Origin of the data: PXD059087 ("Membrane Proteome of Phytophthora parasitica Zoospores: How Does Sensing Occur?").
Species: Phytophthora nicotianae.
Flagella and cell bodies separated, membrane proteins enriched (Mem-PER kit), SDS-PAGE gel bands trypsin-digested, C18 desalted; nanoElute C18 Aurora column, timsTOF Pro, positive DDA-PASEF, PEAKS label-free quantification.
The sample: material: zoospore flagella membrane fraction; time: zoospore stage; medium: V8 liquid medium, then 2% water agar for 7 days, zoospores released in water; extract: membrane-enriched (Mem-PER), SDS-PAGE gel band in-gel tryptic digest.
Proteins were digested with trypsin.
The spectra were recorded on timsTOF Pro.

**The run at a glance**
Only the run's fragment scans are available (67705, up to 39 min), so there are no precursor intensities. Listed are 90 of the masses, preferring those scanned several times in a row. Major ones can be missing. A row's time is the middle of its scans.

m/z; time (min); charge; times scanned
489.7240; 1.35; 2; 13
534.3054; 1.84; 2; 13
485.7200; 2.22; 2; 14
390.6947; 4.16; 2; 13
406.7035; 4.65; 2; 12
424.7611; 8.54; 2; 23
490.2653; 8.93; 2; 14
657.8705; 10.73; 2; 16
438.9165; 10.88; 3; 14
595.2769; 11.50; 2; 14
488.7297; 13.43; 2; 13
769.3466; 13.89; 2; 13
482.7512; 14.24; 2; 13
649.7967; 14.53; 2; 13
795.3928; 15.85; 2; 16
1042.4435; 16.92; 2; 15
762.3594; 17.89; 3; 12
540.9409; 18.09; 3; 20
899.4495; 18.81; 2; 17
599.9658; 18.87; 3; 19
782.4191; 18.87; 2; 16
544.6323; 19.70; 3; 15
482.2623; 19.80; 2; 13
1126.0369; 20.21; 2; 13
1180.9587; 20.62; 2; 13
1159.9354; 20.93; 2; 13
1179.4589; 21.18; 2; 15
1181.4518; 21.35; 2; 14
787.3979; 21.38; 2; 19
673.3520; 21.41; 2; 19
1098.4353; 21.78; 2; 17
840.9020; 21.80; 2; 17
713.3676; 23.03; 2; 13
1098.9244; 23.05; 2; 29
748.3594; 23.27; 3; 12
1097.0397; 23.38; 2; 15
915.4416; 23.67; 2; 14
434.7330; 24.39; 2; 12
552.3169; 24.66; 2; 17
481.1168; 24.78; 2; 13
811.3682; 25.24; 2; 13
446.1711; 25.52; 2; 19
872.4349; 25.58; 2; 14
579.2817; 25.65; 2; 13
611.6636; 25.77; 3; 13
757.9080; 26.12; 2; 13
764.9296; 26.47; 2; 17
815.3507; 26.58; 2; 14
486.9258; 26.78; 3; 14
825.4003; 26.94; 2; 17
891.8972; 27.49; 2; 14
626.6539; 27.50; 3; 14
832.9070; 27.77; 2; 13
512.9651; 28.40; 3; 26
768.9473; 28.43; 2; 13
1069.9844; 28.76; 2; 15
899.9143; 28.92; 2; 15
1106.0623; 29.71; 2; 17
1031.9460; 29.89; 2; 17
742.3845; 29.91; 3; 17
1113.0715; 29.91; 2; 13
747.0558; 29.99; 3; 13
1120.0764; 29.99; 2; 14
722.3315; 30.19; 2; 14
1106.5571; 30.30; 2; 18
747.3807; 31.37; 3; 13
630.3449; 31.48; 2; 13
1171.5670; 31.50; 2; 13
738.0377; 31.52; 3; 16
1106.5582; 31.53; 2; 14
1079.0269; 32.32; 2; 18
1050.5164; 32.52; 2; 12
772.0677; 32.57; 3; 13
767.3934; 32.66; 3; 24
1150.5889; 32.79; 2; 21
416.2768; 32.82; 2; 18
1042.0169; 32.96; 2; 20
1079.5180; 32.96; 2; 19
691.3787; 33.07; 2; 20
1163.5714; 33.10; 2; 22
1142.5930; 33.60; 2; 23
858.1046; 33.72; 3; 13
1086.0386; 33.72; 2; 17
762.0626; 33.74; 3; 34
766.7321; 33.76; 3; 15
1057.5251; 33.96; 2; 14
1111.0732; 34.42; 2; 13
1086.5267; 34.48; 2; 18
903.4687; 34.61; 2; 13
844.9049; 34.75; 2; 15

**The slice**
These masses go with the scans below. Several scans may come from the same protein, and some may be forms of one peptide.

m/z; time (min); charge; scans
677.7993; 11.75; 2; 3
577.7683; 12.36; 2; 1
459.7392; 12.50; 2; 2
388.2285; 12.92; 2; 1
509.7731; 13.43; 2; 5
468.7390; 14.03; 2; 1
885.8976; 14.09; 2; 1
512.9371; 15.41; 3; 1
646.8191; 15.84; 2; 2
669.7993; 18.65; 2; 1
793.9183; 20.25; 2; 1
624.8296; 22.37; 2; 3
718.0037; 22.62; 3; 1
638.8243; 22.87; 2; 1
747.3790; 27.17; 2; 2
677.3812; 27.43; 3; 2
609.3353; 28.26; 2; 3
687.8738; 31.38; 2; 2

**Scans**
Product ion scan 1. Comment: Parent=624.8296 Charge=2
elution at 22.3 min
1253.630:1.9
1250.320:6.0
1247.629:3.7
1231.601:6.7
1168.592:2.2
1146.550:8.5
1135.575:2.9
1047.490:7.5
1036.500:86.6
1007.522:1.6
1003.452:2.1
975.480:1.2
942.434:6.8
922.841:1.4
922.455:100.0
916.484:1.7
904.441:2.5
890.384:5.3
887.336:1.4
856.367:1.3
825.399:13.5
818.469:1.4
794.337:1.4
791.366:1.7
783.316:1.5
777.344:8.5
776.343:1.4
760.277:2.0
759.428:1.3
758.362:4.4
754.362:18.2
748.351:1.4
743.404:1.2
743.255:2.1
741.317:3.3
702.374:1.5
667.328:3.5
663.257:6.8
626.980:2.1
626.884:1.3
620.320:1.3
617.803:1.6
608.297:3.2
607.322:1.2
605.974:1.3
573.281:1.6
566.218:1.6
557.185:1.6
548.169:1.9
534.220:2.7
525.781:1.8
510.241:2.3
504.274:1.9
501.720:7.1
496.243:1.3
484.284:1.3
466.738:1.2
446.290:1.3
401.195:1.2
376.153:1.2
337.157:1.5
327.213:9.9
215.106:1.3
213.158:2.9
Peaks accounted for: 504.274 y4, 667.328 y5 +Y, 754.362 y6 +S, 825.399 y7 +A, 922.455 y8 +P, 1036.500 y9 +N, 1135.575 y10 +V, 213.158 b2 +LV, 904.441 y8-H2O, 510.241 y9-NH3++, 534.220 PASYD internal
Possible identities:
* LVNPASYDEIK (prob. 99%)
Source protein: glyceraldehyde-3-phosphate dehydrogenase (phosphorylating) (AM587_10015140, A0A0W8BFY8)

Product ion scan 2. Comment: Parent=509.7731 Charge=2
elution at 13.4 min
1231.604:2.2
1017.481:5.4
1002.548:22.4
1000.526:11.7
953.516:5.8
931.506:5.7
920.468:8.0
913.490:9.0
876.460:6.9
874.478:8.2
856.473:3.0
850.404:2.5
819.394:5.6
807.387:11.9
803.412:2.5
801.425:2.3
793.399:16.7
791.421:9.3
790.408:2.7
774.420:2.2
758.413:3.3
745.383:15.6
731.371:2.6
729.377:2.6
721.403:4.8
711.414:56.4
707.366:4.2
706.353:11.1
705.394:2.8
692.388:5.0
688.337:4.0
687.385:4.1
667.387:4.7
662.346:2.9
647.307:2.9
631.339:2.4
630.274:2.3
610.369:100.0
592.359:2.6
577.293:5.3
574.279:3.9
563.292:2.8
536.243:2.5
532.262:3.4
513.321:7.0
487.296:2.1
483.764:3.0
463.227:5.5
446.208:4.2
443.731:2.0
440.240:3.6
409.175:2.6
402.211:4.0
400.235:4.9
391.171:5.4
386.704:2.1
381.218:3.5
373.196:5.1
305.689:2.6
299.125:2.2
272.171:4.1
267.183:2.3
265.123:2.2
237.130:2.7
Peaks accounted for: 272.171 y2 +PR, 400.235 y3 +Q, 513.321 y4 +L, 610.369 y5 +P, 305.689 y5++, 711.414 y6 +T, 874.478 y7 +Y, 931.506 y8 +G, 409.175 b4, 856.473 y7-H2O, 913.490 y8-H2O, 391.171 b4-H2O
Possible identities:
* SGYTPLQPR (prob. 99%)
Source protein: Uncharacterized protein (AM587_10017600, A0A0W8D6C9)

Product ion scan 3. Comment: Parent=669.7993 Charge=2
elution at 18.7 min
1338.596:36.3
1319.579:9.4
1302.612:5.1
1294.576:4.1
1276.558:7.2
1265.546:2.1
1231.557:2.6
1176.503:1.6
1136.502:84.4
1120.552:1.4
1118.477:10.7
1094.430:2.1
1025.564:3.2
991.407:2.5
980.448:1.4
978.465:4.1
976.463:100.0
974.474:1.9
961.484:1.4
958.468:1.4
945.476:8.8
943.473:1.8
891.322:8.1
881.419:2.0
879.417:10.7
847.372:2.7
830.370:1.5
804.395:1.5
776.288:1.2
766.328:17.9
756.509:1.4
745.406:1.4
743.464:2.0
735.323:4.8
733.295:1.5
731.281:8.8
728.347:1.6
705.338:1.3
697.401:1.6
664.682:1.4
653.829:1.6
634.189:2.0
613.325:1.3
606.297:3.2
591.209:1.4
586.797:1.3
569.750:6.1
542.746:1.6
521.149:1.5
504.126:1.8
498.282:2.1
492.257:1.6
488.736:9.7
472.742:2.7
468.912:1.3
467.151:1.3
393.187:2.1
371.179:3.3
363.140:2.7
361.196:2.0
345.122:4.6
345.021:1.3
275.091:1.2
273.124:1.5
Peaks accounted for: 492.257 y4, 606.297 y5 +N, 766.328 y6 +C(+57.02), 879.417 y7 +L, 976.463 y8 +P, 488.736 y8++, 1136.502 y9 +C(+57.02), 363.140 b3 +TTC(+57.02), 733.295 b6 +PLC(+57.02), 958.468 y8-H2O, 1118.477 y9-H2O, 345.122 b3-H2O, 1338.596 parent, 371.179 C(+57.02)PL internal, 521.149 C(+57.02)NMD internal
Possible identities:
* TTC(+57.02)PLC(+57.02)NMDVK (prob. 99%)
Source protein: Copper transport protein (AM587_10016642, A0A0W8DJ95)

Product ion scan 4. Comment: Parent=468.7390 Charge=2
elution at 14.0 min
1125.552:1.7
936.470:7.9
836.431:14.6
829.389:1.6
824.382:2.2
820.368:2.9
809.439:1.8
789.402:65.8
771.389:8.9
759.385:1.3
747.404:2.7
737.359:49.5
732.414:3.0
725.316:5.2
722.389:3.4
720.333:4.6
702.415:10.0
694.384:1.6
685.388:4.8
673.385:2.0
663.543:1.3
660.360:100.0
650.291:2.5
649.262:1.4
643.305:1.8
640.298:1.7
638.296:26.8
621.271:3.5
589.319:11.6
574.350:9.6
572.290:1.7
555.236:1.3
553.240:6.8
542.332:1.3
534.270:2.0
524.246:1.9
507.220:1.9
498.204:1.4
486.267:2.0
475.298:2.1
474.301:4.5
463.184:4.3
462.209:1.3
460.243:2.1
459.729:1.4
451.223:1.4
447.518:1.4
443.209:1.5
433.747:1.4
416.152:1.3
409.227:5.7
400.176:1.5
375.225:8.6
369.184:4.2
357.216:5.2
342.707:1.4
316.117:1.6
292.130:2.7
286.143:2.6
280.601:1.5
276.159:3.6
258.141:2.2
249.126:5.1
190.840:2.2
Peaks accounted for: 276.159 y2 +EK, 375.225 y3 +V, 589.319 y5 +DV, 660.360 y6 +A, 789.402 y7 +E, 463.184 b4, 357.216 y3-H2O, 572.290 y5-NH3, 771.389 y7-H2O, 643.305 b6-H2O, 249.126 a2, 459.729 parent-H2O++, 936.470 parent, 286.143 ADV internal, 316.117 EAD internal
Possible identities:
* FEADVVEK (prob. 99%)
Source protein: Uncharacterized protein (AM587_10017600, A0A0W8D6C9)

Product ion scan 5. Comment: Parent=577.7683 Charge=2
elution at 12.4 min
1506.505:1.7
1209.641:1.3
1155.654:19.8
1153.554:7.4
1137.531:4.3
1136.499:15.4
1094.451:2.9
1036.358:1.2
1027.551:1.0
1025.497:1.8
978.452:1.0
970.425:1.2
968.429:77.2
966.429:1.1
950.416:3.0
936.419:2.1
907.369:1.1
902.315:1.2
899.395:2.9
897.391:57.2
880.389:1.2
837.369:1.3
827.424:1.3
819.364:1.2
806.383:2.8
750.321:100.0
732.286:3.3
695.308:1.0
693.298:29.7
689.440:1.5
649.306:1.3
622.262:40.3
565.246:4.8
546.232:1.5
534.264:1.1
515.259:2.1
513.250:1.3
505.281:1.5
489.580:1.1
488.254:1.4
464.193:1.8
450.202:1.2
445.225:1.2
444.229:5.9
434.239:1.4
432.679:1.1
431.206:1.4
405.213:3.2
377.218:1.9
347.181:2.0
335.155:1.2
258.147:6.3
Peaks accounted for: 335.155 y2 +C(+57.02)R, 464.193 y3 +E, 565.246 y4 +T, 622.262 y5 +G, 693.298 y6 +A, 750.321 y7 +G, 897.391 y8 +F, 968.429 y9 +A, 258.147 b3 +SVA, 405.213 b4 +F, 950.416 y9-H2O, 444.229 b5-H2O, 515.259 b6-H2O, 377.218 a4
Possible identities:
* SVAFGAGTEC(+57.02)R (prob. 99%)
Source protein: Uncharacterized protein (AM587_10017600, A0A0W8D6C9)

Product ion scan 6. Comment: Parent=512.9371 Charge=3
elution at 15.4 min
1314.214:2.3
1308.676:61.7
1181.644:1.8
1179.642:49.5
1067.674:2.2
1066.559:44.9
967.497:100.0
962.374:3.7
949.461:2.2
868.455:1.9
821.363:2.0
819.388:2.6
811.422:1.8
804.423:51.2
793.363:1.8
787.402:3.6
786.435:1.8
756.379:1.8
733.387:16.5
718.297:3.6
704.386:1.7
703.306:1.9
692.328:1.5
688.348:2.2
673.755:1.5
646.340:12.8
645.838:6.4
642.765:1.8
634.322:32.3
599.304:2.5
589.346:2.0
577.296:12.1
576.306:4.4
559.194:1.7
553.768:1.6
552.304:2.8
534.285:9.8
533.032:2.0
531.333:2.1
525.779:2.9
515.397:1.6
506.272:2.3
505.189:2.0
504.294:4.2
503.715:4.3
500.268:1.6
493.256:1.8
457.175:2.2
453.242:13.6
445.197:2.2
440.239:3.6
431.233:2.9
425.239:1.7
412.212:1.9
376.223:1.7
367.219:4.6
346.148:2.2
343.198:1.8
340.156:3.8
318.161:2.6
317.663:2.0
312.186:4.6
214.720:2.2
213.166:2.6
Peaks accounted for: 440.239 y3 +QHR, 577.296 y4 +H, 634.322 y5 +G, 317.663 y5++, 967.497 y8 +YAV, 1066.559 y9 +V, 1179.642 y10 +L, 1308.676 y11 +E, 704.386 y12++ +V, 733.387 b6, 804.423 b7 +A, 787.402 y7-NH3, 645.838 y11-H2O++, 646.340 y11-NH3++, 340.156 b3-H2O, 453.242 b4-H2O, 552.304 b5-H2O, 376.223 LVY internal
Possible identities:
* EVELVYAVGHQHR (prob. 99%)
Source protein: Uncharacterized protein (AM587_10017600, A0A0W8D6C9)

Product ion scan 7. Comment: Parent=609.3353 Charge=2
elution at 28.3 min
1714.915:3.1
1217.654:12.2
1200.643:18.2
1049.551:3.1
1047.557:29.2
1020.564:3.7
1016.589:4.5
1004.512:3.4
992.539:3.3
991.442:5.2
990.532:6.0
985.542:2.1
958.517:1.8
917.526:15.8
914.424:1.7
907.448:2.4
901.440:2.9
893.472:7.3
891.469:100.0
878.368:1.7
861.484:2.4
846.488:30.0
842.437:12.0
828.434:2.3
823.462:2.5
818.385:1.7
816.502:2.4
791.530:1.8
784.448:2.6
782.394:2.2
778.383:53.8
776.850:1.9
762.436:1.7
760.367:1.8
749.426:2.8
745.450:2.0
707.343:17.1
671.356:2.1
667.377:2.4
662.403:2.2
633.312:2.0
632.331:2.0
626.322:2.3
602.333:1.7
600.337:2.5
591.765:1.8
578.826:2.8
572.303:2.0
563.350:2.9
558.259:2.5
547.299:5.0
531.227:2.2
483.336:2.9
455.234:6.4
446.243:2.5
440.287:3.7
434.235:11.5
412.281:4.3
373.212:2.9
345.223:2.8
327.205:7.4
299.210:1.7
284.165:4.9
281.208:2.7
Peaks accounted for: 434.235 y4, 707.343 y6 +C(+57.02)I, 778.383 y7 +A, 891.469 y8 +I, 446.243 y8++, 990.532 y9 +V, 1047.557 y10 +G, 327.205 b4, 440.287 b5 +I, 671.356 b7 +AC(+57.02), 784.448 b8 +I, 760.367 y7-H2O, 572.303 y11-NH3++, 823.462 b9-H2O, 299.210 a4, 600.337 parent-H2O++
Possible identities:
* GLGVIAC(+57.02)IGETK (prob. 99%)
Source protein: glyceraldehyde-3-phosphate dehydrogenase (phosphorylating) (AM587_10015140, A0A0W8BFY8)

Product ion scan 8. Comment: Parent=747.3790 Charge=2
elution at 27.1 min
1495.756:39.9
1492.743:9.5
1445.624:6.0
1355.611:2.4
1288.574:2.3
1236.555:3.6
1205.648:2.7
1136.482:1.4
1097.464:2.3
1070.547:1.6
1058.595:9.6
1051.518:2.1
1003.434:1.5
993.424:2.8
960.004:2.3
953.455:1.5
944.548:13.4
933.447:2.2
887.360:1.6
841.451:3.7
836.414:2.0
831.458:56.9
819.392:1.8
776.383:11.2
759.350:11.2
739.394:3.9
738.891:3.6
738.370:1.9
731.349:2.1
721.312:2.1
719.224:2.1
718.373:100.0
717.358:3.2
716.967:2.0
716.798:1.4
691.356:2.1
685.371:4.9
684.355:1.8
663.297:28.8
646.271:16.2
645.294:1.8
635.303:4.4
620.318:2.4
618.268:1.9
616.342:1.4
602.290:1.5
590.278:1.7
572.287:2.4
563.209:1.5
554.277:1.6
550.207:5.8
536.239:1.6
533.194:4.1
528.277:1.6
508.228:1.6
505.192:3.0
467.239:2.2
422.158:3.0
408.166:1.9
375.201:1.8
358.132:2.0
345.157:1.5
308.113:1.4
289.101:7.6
Peaks accounted for: 718.373 y8, 831.458 y9 +I, 944.548 y10 +I, 1058.595 y11 +N, 1205.648 y12 +F, 289.101 b3 +GAC(+57.02), 550.207 b5 +FN, 663.297 b6 +I, 776.383 b7 +I, 533.194 b5-NH3, 645.294 b6-H2O, 646.271 b6-NH3, 759.350 b7-NH3, 635.303 a6, 738.370 parent-H2O++
Possible identities:
* GAC(+57.02)FNIIPSSTGAAK (prob. 90%)
Source protein: glyceraldehyde-3-phosphate dehydrogenase (phosphorylating) (AM587_10015140, A0A0W8BFY8)

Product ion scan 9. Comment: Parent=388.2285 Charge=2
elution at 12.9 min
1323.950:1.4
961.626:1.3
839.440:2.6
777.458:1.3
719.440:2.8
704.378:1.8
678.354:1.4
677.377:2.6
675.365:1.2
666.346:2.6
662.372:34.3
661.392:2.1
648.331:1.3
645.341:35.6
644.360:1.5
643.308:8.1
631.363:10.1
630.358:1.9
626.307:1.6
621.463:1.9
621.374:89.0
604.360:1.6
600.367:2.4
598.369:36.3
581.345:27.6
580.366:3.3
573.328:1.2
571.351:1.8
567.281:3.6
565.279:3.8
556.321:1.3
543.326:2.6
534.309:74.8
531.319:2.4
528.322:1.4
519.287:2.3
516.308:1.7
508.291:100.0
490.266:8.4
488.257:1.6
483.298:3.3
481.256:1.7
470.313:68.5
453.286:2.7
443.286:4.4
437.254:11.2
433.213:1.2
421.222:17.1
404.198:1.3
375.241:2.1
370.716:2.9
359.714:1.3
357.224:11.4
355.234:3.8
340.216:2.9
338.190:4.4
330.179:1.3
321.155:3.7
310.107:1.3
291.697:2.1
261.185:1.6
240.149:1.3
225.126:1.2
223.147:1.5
Peaks accounted for: 437.254 y3 +VYR, 508.291 y4 +A, 621.374 y5 +I, 359.714 y6++ +P, 321.155 y2-NH3
Possible identities:
* GPIAVYR (prob. 55%)
* something else (prob. 45%)
Source protein: Uncharacterized protein (AM587_10017600, A0A0W8D6C9), if the peptide is right

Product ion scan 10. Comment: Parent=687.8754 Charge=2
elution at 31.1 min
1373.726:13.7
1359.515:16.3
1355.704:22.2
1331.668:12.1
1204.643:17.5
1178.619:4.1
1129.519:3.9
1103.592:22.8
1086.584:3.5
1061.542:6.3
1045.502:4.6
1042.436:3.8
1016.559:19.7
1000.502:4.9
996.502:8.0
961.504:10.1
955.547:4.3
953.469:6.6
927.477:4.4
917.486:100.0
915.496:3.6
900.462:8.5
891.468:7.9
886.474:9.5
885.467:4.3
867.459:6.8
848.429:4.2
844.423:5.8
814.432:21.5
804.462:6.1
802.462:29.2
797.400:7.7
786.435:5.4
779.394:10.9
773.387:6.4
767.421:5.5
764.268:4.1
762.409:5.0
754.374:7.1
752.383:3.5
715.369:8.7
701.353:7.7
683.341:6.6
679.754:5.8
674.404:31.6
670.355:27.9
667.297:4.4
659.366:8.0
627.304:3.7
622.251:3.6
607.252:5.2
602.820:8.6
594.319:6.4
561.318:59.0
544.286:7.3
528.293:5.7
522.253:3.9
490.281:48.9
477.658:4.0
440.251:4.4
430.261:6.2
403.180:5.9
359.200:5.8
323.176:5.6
Peaks accounted for: 490.281 y4, 561.318 y5 +A, 674.404 y6 +L, 802.462 y7 +Q, 917.486 y8 +D, 1016.559 y9 +V, 1103.592 y10 +S, 1204.643 y11 +T, 602.820 y11++, 659.366 y12++ +I, 359.200 b4, 701.353 b7 +VDQ, 814.432 b8 +L, 885.467 b9 +A, 544.286 y5-NH3, 900.462 y8-NH3, 440.251 b5-H2O, 683.341 b7-H2O, 797.400 b8-NH3, 867.459 b9-H2O
Possible identities:
* GITSVDQLAPAFR (prob. 99%)
Source protein: Kinase (L917_14985, W2KM76)

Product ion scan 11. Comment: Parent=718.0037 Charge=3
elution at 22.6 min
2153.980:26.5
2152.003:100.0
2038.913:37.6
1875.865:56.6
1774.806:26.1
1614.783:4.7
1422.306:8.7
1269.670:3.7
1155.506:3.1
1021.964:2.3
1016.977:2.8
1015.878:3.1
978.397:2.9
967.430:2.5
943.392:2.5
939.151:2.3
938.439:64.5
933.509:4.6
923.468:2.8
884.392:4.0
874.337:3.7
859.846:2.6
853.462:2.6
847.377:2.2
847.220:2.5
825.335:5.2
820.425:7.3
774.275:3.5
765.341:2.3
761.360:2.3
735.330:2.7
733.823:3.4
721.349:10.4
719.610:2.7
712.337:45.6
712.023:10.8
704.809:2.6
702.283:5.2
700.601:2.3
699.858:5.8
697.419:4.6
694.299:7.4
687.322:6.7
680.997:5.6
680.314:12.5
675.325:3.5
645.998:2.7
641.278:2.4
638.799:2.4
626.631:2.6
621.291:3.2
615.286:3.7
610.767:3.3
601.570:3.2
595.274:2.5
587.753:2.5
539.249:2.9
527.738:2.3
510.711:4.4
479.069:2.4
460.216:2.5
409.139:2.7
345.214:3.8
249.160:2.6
Peaks accounted for: 345.214 y3 +PTK, 721.349 y6 +FDN, 820.425 y7 +V, 933.509 y8 +L, 1269.670 y11 +HAQ, 699.858 y12++ +E, 1614.783 y14 +SE, 1774.806 y15 +C(+57.02), 1875.865 y16 +T, 938.439 y16++, 2038.913 y17 +Y, 680.314 y17+++, 510.711 b8++, 847.377 b14++, 249.160 a2, 712.337 parent-NH3+++, 2152.003 parent
Possible identities:
* IYTC(+57.02)SEEHAQLVFDNPTK (prob. 99%)
Source protein: Copper transport protein (AM587_10016642, A0A0W8DJ95)

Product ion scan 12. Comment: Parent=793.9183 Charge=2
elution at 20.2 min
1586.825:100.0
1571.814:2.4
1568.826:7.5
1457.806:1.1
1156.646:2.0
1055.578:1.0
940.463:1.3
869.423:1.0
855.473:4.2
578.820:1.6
Peaks accounted for: 855.473 y8, 1055.578 y10 +TV, 1156.646 y11 +T, 578.820 y11++, 1457.806 y14 +GLM, 869.423 b8, 940.463 b9 +A, 1586.825 parent
Possible identities:
* EGLMTTVHAVTATQK (prob. 90%)
Source protein: glyceraldehyde-3-phosphate dehydrogenase (phosphorylating) (AM587_10015140, A0A0W8BFY8)

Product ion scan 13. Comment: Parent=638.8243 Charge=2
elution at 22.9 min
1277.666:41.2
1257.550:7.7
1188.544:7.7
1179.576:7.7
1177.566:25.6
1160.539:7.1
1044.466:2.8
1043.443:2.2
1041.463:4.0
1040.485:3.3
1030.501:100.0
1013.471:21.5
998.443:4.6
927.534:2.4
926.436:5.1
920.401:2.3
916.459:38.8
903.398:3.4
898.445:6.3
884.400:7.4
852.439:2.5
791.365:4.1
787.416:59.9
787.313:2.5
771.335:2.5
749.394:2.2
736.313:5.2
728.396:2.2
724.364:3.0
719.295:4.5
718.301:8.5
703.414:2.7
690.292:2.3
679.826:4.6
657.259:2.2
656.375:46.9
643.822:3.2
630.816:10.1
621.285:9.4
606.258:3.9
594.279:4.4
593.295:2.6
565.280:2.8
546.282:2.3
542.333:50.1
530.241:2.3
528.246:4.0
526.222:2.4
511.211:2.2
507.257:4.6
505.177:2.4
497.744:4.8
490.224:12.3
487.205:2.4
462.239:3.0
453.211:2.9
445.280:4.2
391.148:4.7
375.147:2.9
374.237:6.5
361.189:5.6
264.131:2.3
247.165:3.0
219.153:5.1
Peaks accounted for: 374.237 y3 +NIK, 445.280 y4 +A, 542.333 y5 +P, 656.375 y6 +N, 787.416 y7 +M, 916.459 y8 +E, 1030.501 y9 +N, 1177.566 y10 +F, 361.189 b3 +VFN, 490.224 b4 +E, 903.398 b8, 898.445 y8-H2O, 1013.471 y9-NH3, 1160.539 y10-NH3, 219.153 a2, 462.239 a4
Possible identities:
* VFNEMNPANIK (prob. 99%)
Source protein: glyceraldehyde-3-phosphate dehydrogenase (phosphorylating) (AM587_10015140, A0A0W8BFY8)

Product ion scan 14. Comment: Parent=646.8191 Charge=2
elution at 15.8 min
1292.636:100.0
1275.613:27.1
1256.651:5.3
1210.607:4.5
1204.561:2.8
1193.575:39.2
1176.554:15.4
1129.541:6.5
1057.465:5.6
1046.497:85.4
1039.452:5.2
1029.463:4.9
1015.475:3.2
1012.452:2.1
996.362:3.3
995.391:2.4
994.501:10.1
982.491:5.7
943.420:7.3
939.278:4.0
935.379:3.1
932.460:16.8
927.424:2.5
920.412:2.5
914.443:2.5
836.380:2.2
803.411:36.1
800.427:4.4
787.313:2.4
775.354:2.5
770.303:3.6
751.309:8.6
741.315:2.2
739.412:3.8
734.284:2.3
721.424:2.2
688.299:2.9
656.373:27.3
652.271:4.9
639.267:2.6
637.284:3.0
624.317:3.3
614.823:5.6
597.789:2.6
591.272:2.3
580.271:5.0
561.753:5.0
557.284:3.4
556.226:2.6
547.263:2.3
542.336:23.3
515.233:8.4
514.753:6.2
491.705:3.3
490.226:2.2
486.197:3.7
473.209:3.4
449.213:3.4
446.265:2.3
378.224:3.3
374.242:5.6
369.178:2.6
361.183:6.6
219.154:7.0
Relative to scan 13, the neutral mass is about 15.99 Da heavier. Shared peaks include that scan's b3, b4, y3, y5 and y6. Moved by the same mass: that scan's y7 to 803.411, y8 to 932.460, y9 to 1046.497, y10 to 1193.575.
Peaks accounted for: 374.242 y3 +NIK, 542.336 y5 +PA, 656.373 y6 +N, 803.411 y7 +M(+15.99), 932.460 y8 +E, 1046.497 y9 +N, 1193.575 y10 +F, 361.183 b3 +VFN, 490.226 b4 +E, 751.309 b6 +M(+15.99)N, 739.412 y7-CH4SO, 914.443 y8-H2O, 1029.463 y9-NH3, 514.753 y9-H2O++, 515.233 y9-NH3++, 1176.554 y10-NH3, 473.209 b4-NH3, 734.284 b6-NH3, 614.823 parent-CH4SO++, 1292.636 parent
Possible identities:
* VFNEM(+15.99)NPANIK (prob. 99%)
Source protein: glyceraldehyde-3-phosphate dehydrogenase (phosphorylating) (AM587_10015140, A0A0W8BFY8)

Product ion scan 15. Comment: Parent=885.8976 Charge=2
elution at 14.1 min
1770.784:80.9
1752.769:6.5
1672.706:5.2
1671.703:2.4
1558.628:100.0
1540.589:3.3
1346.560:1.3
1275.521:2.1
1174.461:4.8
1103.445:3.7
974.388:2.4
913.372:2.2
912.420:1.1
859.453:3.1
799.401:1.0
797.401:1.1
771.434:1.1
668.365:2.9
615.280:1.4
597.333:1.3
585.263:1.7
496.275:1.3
Peaks accounted for: 615.280 y5, 974.388 y8 +DDE, 1103.445 y9 +E, 1174.461 y10 +A, 1275.521 y11 +T, 1346.560 y12 +A, 1558.628 y14 +PD, 1671.703 y15 +L, 496.275 b5, 597.333 b6 +T, 668.365 b7 +A, 797.401 b8 +E, 912.420 b9 +D, 1540.589 y14-H2O, 1770.784 parent
Possible identities:
* VLPDATAEDDENDPNR (prob. 99%)
Source protein: Phosphodiesterase (L914_09627, W2N9F9)

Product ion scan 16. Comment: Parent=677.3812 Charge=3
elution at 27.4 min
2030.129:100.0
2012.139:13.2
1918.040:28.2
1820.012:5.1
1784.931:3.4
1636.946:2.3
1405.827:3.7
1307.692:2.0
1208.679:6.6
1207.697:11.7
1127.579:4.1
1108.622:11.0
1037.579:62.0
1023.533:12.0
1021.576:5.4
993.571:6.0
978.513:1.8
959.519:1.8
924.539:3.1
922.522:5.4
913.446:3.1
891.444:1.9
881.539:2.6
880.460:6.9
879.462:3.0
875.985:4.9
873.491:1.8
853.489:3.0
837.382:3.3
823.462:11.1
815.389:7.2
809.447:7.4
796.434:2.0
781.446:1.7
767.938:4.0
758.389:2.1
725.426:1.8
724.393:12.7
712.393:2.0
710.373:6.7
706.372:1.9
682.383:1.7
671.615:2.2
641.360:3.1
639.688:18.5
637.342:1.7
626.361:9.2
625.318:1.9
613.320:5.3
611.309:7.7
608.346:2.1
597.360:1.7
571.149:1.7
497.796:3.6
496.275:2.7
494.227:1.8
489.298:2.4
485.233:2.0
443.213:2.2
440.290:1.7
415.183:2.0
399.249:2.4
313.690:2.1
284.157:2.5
Peaks accounted for: 489.298 y5, 626.361 y6 +H, 313.690 y6++, 725.426 y7 +V, 853.489 y8 +Q, 1037.579 y10 +PS, 1108.622 y11 +A, 1207.697 y12 +V, 1405.827 y14 +VV, 767.938 y15++ +E, 1820.012 y18 +ADV, 639.688 y19+++ +P, 496.275 b5, 625.318 b6 +E, 724.393 b7 +V, 823.462 b8 +V, 922.522 b9 +V, 993.571 b10 +A, 1784.931 b18, 608.346 y6-H2O, 706.372 b7-H2O, 2030.129 parent, 415.183 ADVE internal, 443.213 DVEV internal, 611.309 PADVEV internal
Possible identities:
* IPADVEVVVAPSQVHAATVK (prob. 99%)
Source protein: glyceraldehyde-3-phosphate dehydrogenase (phosphorylating) (AM587_10015140, A0A0W8BFY8)

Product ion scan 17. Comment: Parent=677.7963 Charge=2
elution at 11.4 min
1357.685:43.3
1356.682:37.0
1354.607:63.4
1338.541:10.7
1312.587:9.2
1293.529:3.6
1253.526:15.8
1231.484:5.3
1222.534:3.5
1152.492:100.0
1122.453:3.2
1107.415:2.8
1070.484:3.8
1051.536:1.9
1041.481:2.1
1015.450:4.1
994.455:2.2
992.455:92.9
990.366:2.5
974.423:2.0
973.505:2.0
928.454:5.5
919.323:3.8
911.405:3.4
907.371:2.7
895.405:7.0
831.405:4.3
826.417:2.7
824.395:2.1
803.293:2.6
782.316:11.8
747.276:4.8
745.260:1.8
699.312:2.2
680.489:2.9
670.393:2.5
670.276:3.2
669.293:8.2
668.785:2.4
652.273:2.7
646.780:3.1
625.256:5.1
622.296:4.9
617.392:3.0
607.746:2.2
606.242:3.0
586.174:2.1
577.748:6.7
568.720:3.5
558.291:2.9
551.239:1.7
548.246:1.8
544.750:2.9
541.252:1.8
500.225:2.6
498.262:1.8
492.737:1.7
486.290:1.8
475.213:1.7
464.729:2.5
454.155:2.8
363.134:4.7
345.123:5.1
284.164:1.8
Relative to scan 3, the neutral mass is about 15.99 Da heavier. Recurring here: scan 3's b3. Moved by the same mass: that scan's y5 to 622.296, y6 to 782.316, y7 to 895.405, y8 to 992.455, y9 to 1152.492.
Peaks accounted for: 622.296 y5, 782.316 y6 +C(+57.02), 895.405 y7 +L, 992.455 y8 +P, 1152.492 y9 +C(+57.02), 1253.526 y10 +T, 363.134 b3 +TTC(+57.02), 558.291 y5-CH4SO, 831.405 y7-CH4SO, 928.454 y8-CH4SO, 345.123 b3-H2O, 668.785 parent-H2O++, 669.293 parent-NH3++
Possible identities:
* TTC(+57.02)PLC(+57.02)NM(+15.99)DVK (prob. 99%)
Source protein: Copper transport protein (AM587_10016642, A0A0W8DJ95)

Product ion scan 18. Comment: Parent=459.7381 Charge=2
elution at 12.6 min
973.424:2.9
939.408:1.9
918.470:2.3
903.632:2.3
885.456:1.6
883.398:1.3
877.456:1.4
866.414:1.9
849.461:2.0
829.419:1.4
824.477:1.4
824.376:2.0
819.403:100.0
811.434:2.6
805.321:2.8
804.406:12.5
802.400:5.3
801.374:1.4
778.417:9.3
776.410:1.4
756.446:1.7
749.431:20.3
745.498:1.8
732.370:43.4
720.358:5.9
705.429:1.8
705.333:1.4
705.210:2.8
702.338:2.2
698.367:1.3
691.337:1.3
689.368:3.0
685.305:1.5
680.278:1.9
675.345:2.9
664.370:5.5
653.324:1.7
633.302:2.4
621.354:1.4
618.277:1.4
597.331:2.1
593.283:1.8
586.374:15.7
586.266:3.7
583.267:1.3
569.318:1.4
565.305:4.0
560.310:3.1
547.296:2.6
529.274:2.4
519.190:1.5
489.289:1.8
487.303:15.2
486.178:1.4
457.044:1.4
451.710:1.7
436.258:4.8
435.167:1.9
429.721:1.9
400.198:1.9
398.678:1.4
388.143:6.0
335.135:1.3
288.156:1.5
Peaks accounted for: 547.296 y4, 675.345 y5 +Q, 732.370 y6 +G, 819.403 y7 +S, 529.274 y4-H2O, 801.374 y7-H2O, 918.470 parent, 388.143 SGQD internal
Possible identities:
* VSGQDVWK (prob. 50%)
* something else (prob. 50%)
Source protein: glyceraldehyde-3-phosphate dehydrogenase (phosphorylating) (AM587_10015140, A0A0W8BFY8), if the peptide is right

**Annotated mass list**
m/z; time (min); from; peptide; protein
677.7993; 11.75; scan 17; TTC(+57.02)PLC(+57.02)NM(+15.99)DVK; Copper transport protein (A0A0W8DJ95)
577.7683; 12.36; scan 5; SVAFGAGTEC(+57.02)R; Uncharacterized protein (A0A0W8D6C9)
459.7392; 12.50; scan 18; VSGQDVWK (only a guess); glyceraldehyde-3-phosphate dehydrogenase (phosphorylating) (A0A0W8BFY8), if the peptide is right
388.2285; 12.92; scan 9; GPIAVYR (uncertain); Uncharacterized protein (A0A0W8D6C9), if the peptide is right
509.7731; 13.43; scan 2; SGYTPLQPR; Uncharacterized protein (A0A0W8D6C9)
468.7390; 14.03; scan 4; FEADVVEK; Uncharacterized protein (A0A0W8D6C9)
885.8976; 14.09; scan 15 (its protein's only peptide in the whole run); VLPDATAEDDENDPNR; Phosphodiesterase (W2N9F9) (rests on one peptide)
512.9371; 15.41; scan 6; EVELVYAVGHQHR; Uncharacterized protein (A0A0W8D6C9)
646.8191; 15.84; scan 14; VFNEM(+15.99)NPANIK; glyceraldehyde-3-phosphate dehydrogenase (phosphorylating) (A0A0W8BFY8)
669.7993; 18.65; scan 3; TTC(+57.02)PLC(+57.02)NMDVK; Copper transport protein (A0A0W8DJ95)
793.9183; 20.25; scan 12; EGLMTTVHAVTATQK; glyceraldehyde-3-phosphate dehydrogenase (phosphorylating) (A0A0W8BFY8)
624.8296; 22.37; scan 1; LVNPASYDEIK; glyceraldehyde-3-phosphate dehydrogenase (phosphorylating) (A0A0W8BFY8)
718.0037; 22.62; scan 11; IYTC(+57.02)SEEHAQLVFDNPTK; Copper transport protein (A0A0W8DJ95)
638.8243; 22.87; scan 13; VFNEMNPANIK; glyceraldehyde-3-phosphate dehydrogenase (phosphorylating) (A0A0W8BFY8)
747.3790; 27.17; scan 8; GAC(+57.02)FNIIPSSTGAAK; glyceraldehyde-3-phosphate dehydrogenase (phosphorylating) (A0A0W8BFY8)
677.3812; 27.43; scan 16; IPADVEVVVAPSQVHAATVK; glyceraldehyde-3-phosphate dehydrogenase (phosphorylating) (A0A0W8BFY8)
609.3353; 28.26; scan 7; GLGVIAC(+57.02)IGETK; glyceraldehyde-3-phosphate dehydrogenase (phosphorylating) (A0A0W8BFY8)
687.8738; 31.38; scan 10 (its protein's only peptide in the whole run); GITSVDQLAPAFR; Kinase (W2KM76) (rests on one peptide)

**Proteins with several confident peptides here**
- Scans 1, 7, 8, 12, 13, 14 and 16: 6 peptides of glyceraldehyde-3-phosphate dehydrogenase (phosphorylating) (AM587_10015140, A0A0W8BFY8). These scans cover residues 48-67, 134-145, 343-353, 439-453, 468-482 and 516-526 of its 602 residues. Scan 18 may belong here too.
- Scans 2, 4, 5 and 6: 4 peptides of Uncharacterized protein (AM587_10017600, A0A0W8D6C9). These scans cover residues 58-65, 111-121, 315-327 and 463-471 of its 473 residues. Scan 9 may belong here too.
- Scans 3, 11 and 17: 2 peptides of Copper transport protein (AM587_10016642, A0A0W8DJ95). These scans cover residues 30-40 and 119-136 of its 327 residues.